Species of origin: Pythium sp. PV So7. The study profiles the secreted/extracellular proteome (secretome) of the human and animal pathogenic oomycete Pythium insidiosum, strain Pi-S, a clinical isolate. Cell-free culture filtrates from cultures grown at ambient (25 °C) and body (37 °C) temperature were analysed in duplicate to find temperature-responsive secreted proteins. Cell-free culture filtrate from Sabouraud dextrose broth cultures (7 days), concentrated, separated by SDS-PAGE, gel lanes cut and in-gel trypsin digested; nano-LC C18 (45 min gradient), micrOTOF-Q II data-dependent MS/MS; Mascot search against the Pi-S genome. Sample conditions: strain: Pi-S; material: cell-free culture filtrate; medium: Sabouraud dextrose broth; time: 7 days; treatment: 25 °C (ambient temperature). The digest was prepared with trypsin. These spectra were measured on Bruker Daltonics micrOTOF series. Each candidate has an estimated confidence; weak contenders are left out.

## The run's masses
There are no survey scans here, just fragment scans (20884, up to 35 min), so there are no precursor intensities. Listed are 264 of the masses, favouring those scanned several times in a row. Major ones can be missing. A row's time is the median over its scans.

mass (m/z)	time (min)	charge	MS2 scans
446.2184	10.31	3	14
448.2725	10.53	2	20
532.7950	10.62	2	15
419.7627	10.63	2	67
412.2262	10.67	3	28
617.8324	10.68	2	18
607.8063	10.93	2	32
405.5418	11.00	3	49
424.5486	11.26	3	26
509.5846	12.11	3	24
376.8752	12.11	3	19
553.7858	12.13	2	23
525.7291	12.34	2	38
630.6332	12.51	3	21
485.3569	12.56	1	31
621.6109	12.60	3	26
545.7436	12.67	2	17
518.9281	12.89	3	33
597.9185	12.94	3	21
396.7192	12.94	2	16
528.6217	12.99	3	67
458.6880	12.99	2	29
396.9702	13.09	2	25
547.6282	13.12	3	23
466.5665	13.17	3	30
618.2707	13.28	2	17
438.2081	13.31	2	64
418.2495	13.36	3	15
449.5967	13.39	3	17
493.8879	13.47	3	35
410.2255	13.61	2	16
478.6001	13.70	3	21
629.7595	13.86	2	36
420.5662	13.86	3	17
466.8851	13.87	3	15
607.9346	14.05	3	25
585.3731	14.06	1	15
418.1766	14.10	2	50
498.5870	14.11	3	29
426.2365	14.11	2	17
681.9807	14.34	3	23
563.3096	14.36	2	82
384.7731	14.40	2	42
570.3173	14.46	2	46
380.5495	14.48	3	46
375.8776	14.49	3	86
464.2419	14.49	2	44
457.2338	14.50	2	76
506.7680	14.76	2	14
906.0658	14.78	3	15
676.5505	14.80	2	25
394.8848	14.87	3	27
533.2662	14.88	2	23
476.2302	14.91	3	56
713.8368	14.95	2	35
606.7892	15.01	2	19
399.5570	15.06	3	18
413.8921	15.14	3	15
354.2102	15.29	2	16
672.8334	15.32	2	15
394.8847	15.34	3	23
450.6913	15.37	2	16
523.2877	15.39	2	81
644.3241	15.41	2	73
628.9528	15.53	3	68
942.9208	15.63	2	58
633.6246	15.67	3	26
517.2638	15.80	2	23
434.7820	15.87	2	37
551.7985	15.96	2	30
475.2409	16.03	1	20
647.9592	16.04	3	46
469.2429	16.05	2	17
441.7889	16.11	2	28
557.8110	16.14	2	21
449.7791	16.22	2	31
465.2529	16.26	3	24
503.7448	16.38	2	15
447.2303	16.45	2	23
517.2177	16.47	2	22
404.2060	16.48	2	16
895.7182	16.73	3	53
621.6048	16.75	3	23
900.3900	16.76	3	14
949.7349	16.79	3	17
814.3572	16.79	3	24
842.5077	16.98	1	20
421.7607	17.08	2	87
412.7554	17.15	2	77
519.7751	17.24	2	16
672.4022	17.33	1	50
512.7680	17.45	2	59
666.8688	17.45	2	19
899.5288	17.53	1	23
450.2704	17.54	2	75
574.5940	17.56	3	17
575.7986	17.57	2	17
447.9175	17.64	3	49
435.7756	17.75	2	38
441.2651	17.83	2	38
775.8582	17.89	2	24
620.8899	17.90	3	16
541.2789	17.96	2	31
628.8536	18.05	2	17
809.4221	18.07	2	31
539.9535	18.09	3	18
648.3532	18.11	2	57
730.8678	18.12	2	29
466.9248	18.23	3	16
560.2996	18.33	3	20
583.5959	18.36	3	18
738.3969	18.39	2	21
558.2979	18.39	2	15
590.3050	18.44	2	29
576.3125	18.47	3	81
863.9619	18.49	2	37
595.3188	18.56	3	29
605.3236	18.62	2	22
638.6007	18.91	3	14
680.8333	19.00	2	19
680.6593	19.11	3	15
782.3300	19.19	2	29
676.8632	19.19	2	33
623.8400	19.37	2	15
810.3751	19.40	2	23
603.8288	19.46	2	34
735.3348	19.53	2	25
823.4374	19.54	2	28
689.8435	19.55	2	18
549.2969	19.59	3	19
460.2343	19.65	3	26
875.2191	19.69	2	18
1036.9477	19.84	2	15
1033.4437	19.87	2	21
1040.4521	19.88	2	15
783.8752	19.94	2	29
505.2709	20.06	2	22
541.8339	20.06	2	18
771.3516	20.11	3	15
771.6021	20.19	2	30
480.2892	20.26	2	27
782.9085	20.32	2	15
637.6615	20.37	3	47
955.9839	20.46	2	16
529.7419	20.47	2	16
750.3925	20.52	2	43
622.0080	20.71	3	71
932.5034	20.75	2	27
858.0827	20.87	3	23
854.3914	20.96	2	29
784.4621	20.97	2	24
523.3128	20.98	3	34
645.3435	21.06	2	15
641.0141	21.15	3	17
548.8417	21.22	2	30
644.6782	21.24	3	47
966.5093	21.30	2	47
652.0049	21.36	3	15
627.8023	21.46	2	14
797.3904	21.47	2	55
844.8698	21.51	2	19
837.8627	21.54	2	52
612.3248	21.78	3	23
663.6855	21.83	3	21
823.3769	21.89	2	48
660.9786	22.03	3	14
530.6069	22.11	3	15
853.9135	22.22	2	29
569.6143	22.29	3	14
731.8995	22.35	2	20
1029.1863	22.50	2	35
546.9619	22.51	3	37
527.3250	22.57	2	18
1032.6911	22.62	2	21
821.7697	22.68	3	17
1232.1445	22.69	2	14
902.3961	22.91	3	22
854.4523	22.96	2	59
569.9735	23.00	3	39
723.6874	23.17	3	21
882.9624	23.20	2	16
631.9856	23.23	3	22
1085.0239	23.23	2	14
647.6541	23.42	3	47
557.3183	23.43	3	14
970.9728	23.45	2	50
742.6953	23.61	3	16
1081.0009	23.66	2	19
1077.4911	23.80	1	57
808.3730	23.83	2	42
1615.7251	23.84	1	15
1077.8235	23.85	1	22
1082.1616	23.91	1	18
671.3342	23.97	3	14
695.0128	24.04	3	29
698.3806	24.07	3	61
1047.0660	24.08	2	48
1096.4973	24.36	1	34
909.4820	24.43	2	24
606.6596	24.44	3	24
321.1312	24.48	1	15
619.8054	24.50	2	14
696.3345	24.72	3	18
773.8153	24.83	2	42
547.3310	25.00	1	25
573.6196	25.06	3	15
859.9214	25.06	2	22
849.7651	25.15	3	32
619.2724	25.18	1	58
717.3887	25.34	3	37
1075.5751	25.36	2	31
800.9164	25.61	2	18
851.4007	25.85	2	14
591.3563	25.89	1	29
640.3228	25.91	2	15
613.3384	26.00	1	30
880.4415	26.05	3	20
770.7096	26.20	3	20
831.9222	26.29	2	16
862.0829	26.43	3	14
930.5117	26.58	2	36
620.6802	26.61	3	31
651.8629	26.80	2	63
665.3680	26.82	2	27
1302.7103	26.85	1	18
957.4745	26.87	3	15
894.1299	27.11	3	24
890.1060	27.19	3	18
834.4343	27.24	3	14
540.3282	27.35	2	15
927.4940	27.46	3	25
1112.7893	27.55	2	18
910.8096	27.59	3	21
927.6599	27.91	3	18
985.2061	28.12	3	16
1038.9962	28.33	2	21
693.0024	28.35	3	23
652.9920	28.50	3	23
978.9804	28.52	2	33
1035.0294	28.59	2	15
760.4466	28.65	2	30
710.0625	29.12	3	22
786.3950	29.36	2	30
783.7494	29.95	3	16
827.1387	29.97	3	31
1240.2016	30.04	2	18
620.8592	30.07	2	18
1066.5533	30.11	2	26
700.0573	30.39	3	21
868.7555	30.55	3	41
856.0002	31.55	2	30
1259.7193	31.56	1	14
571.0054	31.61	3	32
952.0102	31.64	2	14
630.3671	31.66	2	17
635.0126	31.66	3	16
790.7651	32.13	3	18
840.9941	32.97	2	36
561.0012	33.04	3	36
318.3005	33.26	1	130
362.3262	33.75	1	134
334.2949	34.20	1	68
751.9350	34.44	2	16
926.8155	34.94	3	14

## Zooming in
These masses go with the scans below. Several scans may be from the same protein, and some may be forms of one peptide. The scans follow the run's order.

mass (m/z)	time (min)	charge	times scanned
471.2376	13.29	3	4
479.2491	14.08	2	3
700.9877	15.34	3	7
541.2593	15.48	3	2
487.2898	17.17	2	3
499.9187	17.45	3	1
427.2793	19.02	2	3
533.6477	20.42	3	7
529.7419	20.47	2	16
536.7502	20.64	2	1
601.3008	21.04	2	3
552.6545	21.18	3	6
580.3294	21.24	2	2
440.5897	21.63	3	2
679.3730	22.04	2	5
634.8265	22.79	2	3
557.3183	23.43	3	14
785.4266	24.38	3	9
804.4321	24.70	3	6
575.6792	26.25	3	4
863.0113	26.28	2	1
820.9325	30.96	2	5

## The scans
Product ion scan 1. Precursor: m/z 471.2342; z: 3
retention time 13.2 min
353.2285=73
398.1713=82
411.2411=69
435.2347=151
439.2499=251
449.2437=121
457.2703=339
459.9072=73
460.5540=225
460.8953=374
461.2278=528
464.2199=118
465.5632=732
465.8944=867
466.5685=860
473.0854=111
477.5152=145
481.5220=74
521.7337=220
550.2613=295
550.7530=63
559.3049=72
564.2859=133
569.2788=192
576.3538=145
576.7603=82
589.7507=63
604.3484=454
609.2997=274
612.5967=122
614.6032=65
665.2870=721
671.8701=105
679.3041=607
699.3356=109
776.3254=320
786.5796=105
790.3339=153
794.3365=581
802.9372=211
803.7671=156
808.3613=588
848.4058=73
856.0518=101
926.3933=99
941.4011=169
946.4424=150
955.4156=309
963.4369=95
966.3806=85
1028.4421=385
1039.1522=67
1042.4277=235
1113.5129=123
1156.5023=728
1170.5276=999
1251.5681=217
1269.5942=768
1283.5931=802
What it could be: not identified

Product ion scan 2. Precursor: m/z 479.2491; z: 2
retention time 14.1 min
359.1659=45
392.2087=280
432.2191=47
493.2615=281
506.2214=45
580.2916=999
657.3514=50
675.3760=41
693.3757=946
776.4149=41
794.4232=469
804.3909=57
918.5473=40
What it could be:
1. YTISTTSGK: 99%
Source protein: Uncharacterized protein (P43SY_009031, A0AAD5M5E1, Pythium insidiosum)
Assigned peaks:
392.21,y4
493.26,y5 +T
580.29,y6 +S
693.38,y7 +I
794.42,y8 +T
776.41,y8-H2O

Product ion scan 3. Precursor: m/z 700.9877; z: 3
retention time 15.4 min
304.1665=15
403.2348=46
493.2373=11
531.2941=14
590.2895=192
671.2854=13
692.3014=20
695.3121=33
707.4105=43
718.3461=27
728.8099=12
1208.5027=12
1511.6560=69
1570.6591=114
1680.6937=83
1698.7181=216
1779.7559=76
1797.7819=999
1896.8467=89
What it could be:
1. FVGVNQHLQPTEDGDC(cam)ER: 60%
Source protein: Bromodomain and WD repeat-containing protein 1 (P43SY_000283, A0AAD5LAI8, Pythium insidiosum), if the peptide is right
Assigned peaks:
728.81,y12++
1698.72,y14 +NQ
304.17,b3 +FVG
403.23,b4 +V
1797.78,b16
1680.69,y14-H2O
695.31,p-NH3+++

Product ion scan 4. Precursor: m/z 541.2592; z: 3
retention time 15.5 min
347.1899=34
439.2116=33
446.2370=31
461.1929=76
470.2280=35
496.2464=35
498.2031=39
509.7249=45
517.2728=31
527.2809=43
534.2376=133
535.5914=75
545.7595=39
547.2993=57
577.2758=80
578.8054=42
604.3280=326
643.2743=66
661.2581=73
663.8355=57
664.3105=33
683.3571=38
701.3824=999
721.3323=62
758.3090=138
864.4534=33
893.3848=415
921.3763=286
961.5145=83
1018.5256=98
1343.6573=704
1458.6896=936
What it could be:
1. YDSTHGPYPGTVEAK: 99%
Source protein: Glyceraldehyde 3-phosphate dehydrogenase NAD(P) binding domain-containing protein (P43SY_010431, A0AAD5Q4T3, Pythium insidiosum)
Assigned peaks:
347.19,y3 +EAK
547.30,y5 +TV
604.33,y6 +G
701.38,y7 +P
864.45,y8 +Y
961.51,y9 +P
1018.53,y10 +G
1343.66,y13 +STH
1458.69,y14 +D
661.26,b6
758.31,b7 +P
921.38,b8 +Y
461.19,b8++
509.72,b9++ +P
721.33,y14-NH3++
893.38,a8

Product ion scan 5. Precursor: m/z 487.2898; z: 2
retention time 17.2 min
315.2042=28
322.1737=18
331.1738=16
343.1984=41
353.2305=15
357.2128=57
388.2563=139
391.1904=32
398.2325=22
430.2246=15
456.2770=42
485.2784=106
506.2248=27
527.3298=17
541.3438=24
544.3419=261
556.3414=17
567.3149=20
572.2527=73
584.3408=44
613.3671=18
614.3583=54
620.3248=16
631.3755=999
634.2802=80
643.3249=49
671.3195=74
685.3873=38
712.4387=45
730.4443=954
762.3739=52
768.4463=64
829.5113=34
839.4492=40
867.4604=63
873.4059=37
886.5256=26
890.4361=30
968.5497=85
What it could be:
1. SGVVSGVLQK: 99%
Source protein: Apple domain-containing protein (P43SY_007663, A0AAD5Q839, Pythium insidiosum)
Assigned peaks:
388.26,y3 +LQK
544.34,y5 +GV
631.38,y6 +S
730.44,y7 +V
829.51,y8 +V
886.53,y9 +G
343.20,b4
430.22,b5 +S
613.37,y6-H2O
614.36,y6-NH3
712.44,y7-H2O
357.21,y7-NH3++
315.20,a4

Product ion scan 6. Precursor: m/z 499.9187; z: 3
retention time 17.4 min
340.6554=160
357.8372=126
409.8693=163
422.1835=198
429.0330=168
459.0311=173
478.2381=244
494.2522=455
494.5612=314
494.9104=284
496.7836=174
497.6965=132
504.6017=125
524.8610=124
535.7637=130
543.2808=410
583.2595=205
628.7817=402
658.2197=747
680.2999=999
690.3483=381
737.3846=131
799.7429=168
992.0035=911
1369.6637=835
What it could be: unassigned

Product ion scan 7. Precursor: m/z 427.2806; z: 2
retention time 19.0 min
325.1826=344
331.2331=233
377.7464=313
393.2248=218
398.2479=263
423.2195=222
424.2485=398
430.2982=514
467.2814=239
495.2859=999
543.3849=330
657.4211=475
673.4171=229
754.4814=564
What it could be:
1. VPNIVAIK: 95%
Source protein: 4-hydroxy-tetrahydrodipicolinate synthase (Poli38472_002203, A0A8K1CH39, Pythium oligandrum)
Assigned peaks:
331.23,y3 +AIK
430.30,y4 +V
543.38,y5 +I
657.42,y6 +N
754.48,y7 +P
377.75,y7++
424.25,b4

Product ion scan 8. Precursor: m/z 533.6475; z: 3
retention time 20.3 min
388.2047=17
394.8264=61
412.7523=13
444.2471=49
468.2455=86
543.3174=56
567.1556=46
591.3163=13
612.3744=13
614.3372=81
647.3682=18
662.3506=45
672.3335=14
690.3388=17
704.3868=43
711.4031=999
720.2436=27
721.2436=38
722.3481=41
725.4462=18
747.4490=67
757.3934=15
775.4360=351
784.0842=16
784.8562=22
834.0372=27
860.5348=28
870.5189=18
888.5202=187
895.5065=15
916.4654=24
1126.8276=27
What it could be:
1. IKELGYALPAVAEPK: 90%
Source protein: Endoribonuclease L-PSP/chorismate mutase-like domain-containing protein (P43SY_005831, A0AAD5LQT4, Pythium insidiosum)
Assigned peaks:
444.25,y4
543.32,y5 +V
711.40,y7 +PA
412.75,y8++ +L
704.39,b6
775.44,b7 +A
888.52,b8 +L
870.52,b8-H2O
468.25,internal PAVAE

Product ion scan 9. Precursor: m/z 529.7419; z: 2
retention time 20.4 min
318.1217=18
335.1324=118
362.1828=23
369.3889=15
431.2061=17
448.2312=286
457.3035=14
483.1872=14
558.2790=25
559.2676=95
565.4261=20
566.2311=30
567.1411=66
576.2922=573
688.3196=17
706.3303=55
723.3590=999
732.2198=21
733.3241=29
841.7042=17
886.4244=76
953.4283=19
What it could be:
1. DGYFQLC(cam)R: 99%
Source protein: Uncharacterized protein (P43SY_001270, A0AAD5M5M6, Pythium insidiosum)
Assigned peaks:
448.23,y3 +LC(cam)R
576.29,y4 +Q
723.36,y5 +F
362.18,y5++
886.42,y6 +Y
483.19,b4
318.12,y2-NH3
431.21,y3-NH3
558.28,y4-H2O
559.27,y4-NH3

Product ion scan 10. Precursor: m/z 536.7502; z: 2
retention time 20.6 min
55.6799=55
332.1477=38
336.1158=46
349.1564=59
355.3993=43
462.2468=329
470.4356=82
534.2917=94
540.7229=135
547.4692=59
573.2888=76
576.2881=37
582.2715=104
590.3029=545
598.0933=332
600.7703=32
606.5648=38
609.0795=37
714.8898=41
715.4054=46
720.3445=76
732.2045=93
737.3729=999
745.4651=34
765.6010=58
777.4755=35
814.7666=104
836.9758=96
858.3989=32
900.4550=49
Against scan 9, this peptide measures about 14.02 Da heavier. Shifted by that mass: that scan's y3 to 462.25, y4 to 590.30, y5 to 737.37.
What it could be:
1. DGYFQLC(cam)R(me): 90%
Source protein: Uncharacterized protein (P43SY_001270, A0AAD5M5M6, Pythium insidiosum)
Assigned peaks:
349.16,y2 +C(cam)R(me)
462.25,y3 +L
590.30,y4 +Q
737.37,y5 +F
336.12,b3 +DGY
573.29,y4-NH3
720.34,y5-NH3

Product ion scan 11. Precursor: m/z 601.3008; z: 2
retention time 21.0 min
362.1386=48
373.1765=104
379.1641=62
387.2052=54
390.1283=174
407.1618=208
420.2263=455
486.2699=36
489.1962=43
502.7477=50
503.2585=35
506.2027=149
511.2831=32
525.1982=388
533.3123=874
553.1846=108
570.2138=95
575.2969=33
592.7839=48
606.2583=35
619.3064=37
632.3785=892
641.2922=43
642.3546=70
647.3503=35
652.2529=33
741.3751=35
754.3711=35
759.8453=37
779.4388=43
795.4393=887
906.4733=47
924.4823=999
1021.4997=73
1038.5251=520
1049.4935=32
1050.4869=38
What it could be:
1. YNEYVLC(cam)LK: 99%
Source protein: Cytochrome c oxidase subunit VIb (Poli38472_005004, A0A8K1CB89, Pythium oligandrum)
Assigned peaks:
420.23,y3 +C(cam)LK
533.31,y4 +L
632.38,y5 +V
795.44,y6 +Y
924.48,y7 +E
1038.53,y8 +N
570.21,b4
906.47,y7-H2O
1021.50,y8-NH3
390.13,b3-NH3
652.25,b5-NH3
379.16,a3
592.78,p-NH3++
387.21,internal LC(cam)L
486.27,internal VLC(cam)L

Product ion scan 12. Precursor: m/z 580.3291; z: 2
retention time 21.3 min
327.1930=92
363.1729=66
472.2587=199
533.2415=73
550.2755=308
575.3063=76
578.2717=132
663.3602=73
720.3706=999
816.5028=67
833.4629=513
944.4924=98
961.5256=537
What it could be:
1. VVQIGINGFGR: 90%
Source protein: Glyceraldehyde 3-phosphate dehydrogenase NAD(P) binding domain-containing protein (P43SY_010431, A0AAD5Q4T3, Pythium insidiosum)
Assigned peaks:
550.28,y5
663.36,y6 +I
833.46,y8 +IG
961.53,y9 +Q
944.49,y9-NH3

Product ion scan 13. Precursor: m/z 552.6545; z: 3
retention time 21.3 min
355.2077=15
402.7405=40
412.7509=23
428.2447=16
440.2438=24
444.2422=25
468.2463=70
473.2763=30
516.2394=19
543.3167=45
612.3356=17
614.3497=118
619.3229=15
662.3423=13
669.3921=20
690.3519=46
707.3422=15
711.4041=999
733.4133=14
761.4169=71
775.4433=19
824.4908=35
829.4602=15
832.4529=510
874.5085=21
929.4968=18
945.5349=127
Against scan 8, this peptide measures about 57.02 Da heavier. Shared peaks include scan 8's y4, y5, y7 and y8++. Shifted by that mass: scan 8's b6 to 761.42, b7 to 832.45, b8 to 945.53.
What it could be:
1. (cam)-IKELGYALPAVAEPK: 60%
2. IKE(cam)LGYALPAVAEPK: 5%
Source protein: Endoribonuclease L-PSP/chorismate mutase-like domain-containing protein (P43SY_005831, A0AAD5LQT4, Pythium insidiosum), if the peptide is right
Assigned peaks under the best match:
444.24,y4
543.32,y5 +V
614.35,y6 +A
711.40,y7 +P
824.49,y8 +L
412.75,y8++
428.24,b3 +(cam)-IKE
761.42,b6 +LGY
832.45,b7 +A
945.53,b8 +L
473.28,b8++
468.25,internal PAVAE

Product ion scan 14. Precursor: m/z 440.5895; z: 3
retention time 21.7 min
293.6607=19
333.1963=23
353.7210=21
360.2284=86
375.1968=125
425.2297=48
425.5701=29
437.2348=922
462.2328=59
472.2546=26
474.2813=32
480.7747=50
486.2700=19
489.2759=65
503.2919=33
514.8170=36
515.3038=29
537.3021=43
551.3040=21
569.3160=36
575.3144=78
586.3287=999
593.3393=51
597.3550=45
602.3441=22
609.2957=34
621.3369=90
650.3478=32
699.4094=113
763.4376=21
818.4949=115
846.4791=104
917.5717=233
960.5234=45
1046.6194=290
What it could be:
1. FVLNFIPEGKR: 99%
Source protein: Uncharacterized protein (P43SY_004859, A0AAD5M7C3, Pythium insidiosum)
Assigned peaks:
489.28,y4
586.33,y5 +P
699.41,y6 +I
846.48,y7 +F
480.77,y8++ +N
537.30,y9++ +L
360.23,b3 +FVL
621.34,b5 +NF
960.52,b8 +IPE
472.25,y4-NH3
593.34,a5

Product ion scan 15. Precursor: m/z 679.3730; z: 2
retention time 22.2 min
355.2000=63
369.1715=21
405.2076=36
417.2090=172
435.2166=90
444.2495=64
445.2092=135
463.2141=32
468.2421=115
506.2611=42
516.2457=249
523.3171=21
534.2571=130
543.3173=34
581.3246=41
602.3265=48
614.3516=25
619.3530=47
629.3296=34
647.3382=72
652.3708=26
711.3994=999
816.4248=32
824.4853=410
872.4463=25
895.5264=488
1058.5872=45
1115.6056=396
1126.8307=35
Relative to scan 8, this peptide measures about 241.19 Da lighter. Recurring here: that scan's y4, y5 and y7. Shifted by that mass: that scan's b7 to 534.26 (b5 here), b8 to 647.34 (b6 here).
What it could be:
1. ELGYALPAVAEPK: 99%
Source protein: Endoribonuclease L-PSP/chorismate mutase-like domain-containing protein (P43SY_005831, A0AAD5LQT4, Pythium insidiosum)
Assigned peaks:
444.25,y4
543.32,y5 +V
614.35,y6 +A
711.40,y7 +P
824.49,y8 +L
895.53,y9 +A
1058.59,y10 +Y
1115.61,y11 +G
463.21,b4
534.26,b5 +A
647.34,b6 +L
355.20,y3-H2O
445.21,b4-H2O
516.25,b5-H2O
629.33,b6-H2O
506.26,a5
468.24,internal PAVAE

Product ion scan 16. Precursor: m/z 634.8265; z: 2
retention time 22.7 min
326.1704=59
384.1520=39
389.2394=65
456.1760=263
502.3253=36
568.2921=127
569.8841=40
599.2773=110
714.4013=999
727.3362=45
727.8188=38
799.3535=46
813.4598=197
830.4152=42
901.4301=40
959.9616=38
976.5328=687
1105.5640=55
What it could be:
1. YEYVPDILEK: 99%
Source protein: YCII-related domain-containing protein (P43SY_004384, A0AAD5M8B3, Pythium insidiosum)
Assigned peaks:
389.24,y3 +LEK
502.33,y4 +I
714.40,y6 +PD
813.46,y7 +V
976.53,y8 +Y
1105.56,y9 +E
456.18,b3 +YEY
326.17,internal PDI
568.29,internal PDILE

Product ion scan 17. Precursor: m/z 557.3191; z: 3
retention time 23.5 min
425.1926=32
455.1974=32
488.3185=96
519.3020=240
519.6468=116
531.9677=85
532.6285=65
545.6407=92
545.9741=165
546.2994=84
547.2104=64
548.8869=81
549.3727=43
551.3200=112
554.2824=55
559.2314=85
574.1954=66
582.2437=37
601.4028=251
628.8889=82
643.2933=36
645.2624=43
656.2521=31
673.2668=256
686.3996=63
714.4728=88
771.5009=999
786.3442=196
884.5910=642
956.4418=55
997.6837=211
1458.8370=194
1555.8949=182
What it could be:
1. NPSDC(cam)LLLGVLNVKK: 99%
Source protein: Elicitin (P43SY_003512, A0AAD5L9D0, Pythium insidiosum)
Assigned peaks:
488.32,y4
601.40,y5 +L
548.89,y10++
628.89,y11++ +C(cam)
686.40,y12++ +D
1458.84,y13 +S
1555.89,y14 +P
519.30,y14+++
574.20,b5
551.32,p-H2O+++

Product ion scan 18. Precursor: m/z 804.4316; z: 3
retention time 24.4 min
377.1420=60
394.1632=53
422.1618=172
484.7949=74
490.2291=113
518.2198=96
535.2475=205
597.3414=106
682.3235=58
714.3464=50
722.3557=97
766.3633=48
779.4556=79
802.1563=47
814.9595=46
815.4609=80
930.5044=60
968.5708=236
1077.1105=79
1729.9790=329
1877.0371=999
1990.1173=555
What it could be:
1. SGNYIFTAGH(cam)LPQPIGGDLIVGK: 35%
Source protein: Endoribonuclease L-PSP/chorismate mutase-like domain-containing protein (P43SY_005831, A0AAD5LQT4, Pythium insidiosum), if the peptide is right
Assigned peaks:
968.57,y10
484.79,y10++
597.34,y12++ +PQ
779.46,y15++ +GH(cam)L
814.96,y16++ +A
1729.98,y17 +T
1877.04,y18 +F
1990.12,y19 +I
1077.11,y20++ +Y
422.16,b4
535.25,b5 +I
682.32,b6 +F
722.36,b13++
930.50,y18-NH3++
518.22,b5-NH3
815.46,y16++ iso1

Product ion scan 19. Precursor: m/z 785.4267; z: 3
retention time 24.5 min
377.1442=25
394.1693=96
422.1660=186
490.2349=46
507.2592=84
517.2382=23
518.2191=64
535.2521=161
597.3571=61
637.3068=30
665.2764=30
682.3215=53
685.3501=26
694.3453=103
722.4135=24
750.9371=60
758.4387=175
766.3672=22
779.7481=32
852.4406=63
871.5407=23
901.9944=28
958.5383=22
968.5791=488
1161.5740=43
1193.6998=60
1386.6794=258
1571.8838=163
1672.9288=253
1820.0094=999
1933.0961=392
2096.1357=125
What it could be:
1. SGNYIFTAGHLPQPIGGDLIVGK: 99%
Source protein: Endoribonuclease L-PSP/chorismate mutase-like domain-containing protein (P43SY_005831, A0AAD5LQT4, Pythium insidiosum)
Assigned peaks:
758.44,y8
871.54,y9 +I
968.58,y10 +P
1193.70,y12 +PQ
597.36,y12++
722.41,y14++ +HL
750.94,y15++ +G
1571.88,y16 +A
1672.93,y17 +T
1820.01,y18 +F
1933.10,y19 +I
2096.14,y20 +Y
422.17,b4
535.25,b5 +I
682.32,b6 +F
1161.57,b11
1386.68,b13 +PQ
901.99,y18-NH3++
958.54,y19-NH3++
517.24,b5-H2O
518.22,b5-NH3
507.26,a5
779.75,p-NH3+++

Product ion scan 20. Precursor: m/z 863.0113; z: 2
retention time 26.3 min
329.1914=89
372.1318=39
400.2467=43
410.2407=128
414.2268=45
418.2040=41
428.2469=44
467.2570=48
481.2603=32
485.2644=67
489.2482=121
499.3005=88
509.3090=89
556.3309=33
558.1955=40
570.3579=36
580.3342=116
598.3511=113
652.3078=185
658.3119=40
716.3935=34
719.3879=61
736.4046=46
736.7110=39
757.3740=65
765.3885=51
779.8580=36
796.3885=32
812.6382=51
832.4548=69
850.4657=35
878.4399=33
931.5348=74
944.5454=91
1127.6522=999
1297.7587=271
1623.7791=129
What it could be:
1. AVASVGLPVVLYNIPGR: 99%
Source protein: 4-hydroxy-tetrahydrodipicolinate synthase (Poli38472_002203, A0A8K1CH39, Pythium oligandrum)
Assigned peaks:
329.19,y3 +PGR
719.39,y6 +YNI
832.45,y7 +L
931.53,y8 +V
1127.65,y10 +PV
1297.76,y12 +GL
428.25,b5
485.26,b6 +G
598.35,b7 +L
410.24,b5-H2O
467.26,b6-H2O
580.33,b7-H2O
570.36,a7

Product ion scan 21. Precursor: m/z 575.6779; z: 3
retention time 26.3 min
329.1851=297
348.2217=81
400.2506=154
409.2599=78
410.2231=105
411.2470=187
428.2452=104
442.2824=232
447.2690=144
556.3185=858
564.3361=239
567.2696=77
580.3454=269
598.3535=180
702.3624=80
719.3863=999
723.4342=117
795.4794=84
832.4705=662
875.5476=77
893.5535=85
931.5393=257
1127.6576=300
Same neutral mass as scan 20, in a different charge state and at about the same time. The peaks in common include that scan's b5, b7, y6, y7, y8 and y10.
What it could be:
1. AVASVGLPVVLYNIPGR: 99%
Source protein: 4-hydroxy-tetrahydrodipicolinate synthase (Poli38472_002203, A0A8K1CH39, Pythium oligandrum)
Assigned peaks:
442.28,y4
556.32,y5 +N
719.39,y6 +Y
832.47,y7 +L
931.54,y8 +V
1127.66,y10 +PV
564.34,y10++
329.19,b4
428.25,b5 +V
598.35,b7 +GL
893.55,b10 +PVV
702.36,y6-NH3
580.35,b7-H2O
875.55,b10-H2O

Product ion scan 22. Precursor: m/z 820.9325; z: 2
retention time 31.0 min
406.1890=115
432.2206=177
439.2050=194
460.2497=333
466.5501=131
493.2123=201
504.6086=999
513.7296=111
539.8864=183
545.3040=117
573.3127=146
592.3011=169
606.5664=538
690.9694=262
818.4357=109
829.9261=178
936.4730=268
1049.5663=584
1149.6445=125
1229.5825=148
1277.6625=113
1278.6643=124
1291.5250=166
What it could be: no confident match

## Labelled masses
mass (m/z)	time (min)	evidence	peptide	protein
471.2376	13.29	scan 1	unknown	-
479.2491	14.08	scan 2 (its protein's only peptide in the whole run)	YTISTTSGK	Uncharacterized protein (A0AAD5M5E1) (rests on one peptide)
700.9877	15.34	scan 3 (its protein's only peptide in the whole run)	FVGVNQHLQPTEDGDC(cam)ER (uncertain)	Bromodomain and WD repeat-containing protein 1 (A0AAD5LAI8), if the peptide is right (rests on one peptide)
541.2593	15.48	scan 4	YDSTHGPYPGTVEAK	Glyceraldehyde 3-phosphate dehydrogenase NAD(P) binding domain-containing protein (A0AAD5Q4T3)
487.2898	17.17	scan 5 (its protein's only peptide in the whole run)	SGVVSGVLQK	Apple domain-containing protein (A0AAD5Q839) (rests on one peptide)
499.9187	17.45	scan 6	unknown	-
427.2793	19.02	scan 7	VPNIVAIK	4-hydroxy-tetrahydrodipicolinate synthase (A0A8K1CH39)
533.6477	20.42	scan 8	IKELGYALPAVAEPK	Endoribonuclease L-PSP/chorismate mutase-like domain-containing protein (A0AAD5LQT4)
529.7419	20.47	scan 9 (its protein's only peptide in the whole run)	DGYFQLC(cam)R	Uncharacterized protein (A0AAD5M5M6) (rests on one peptide)
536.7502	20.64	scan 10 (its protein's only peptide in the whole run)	DGYFQLC(cam)R(me)	Uncharacterized protein (A0AAD5M5M6) (rests on one peptide)
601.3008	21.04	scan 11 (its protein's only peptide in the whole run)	YNEYVLC(cam)LK	Cytochrome c oxidase subunit VIb (A0A8K1CB89) (rests on one peptide)
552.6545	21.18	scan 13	(cam)-IKELGYALPAVAEPK (uncertain)	Endoribonuclease L-PSP/chorismate mutase-like domain-containing protein (A0AAD5LQT4), if the peptide is right
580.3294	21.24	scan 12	VVQIGINGFGR	Glyceraldehyde 3-phosphate dehydrogenase NAD(P) binding domain-containing protein (A0AAD5Q4T3)
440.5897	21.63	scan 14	FVLNFIPEGKR	Uncharacterized protein (A0AAD5M7C3)
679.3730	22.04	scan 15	ELGYALPAVAEPK	Endoribonuclease L-PSP/chorismate mutase-like domain-containing protein (A0AAD5LQT4)
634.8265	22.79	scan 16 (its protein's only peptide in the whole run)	YEYVPDILEK	YCII-related domain-containing protein (A0AAD5M8B3) (rests on one peptide)
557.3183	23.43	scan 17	NPSDC(cam)LLLGVLNVKK	Elicitin (A0AAD5L9D0)
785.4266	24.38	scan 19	SGNYIFTAGHLPQPIGGDLIVGK	Endoribonuclease L-PSP/chorismate mutase-like domain-containing protein (A0AAD5LQT4)
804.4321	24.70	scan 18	SGNYIFTAGH(cam)LPQPIGGDLIVGK (only a guess)	Endoribonuclease L-PSP/chorismate mutase-like domain-containing protein (A0AAD5LQT4), if the peptide is right
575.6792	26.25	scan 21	AVASVGLPVVLYNIPGR	4-hydroxy-tetrahydrodipicolinate synthase (A0A8K1CH39)
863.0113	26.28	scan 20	AVASVGLPVVLYNIPGR	4-hydroxy-tetrahydrodipicolinate synthase (A0A8K1CH39)
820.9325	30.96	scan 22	unknown	-

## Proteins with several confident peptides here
- Scans 4 and 12: 2 peptides of Glyceraldehyde 3-phosphate dehydrogenase NAD(P) binding domain-containing protein (P43SY_010431, A0AAD5Q4T3, Pythium insidiosum). These scans cover residues 2-12 and 48-62 of its 211 residues.
- Scans 7, 20 and 21: 2 peptides of 4-hydroxy-tetrahydrodipicolinate synthase (Poli38472_002203, A0A8K1CH39, Pythium oligandrum). These scans cover residues 171-187 and 203-210 of its 338 residues.
- Scans 8, 15 and 19: 3 peptides of Endoribonuclease L-PSP/chorismate mutase-like domain-containing protein (P43SY_005831, A0AAD5LQT4, Pythium insidiosum). These scans cover residues 24-38 and 47-69 of its 170 residues. Scans 13 and 18 may belong here too.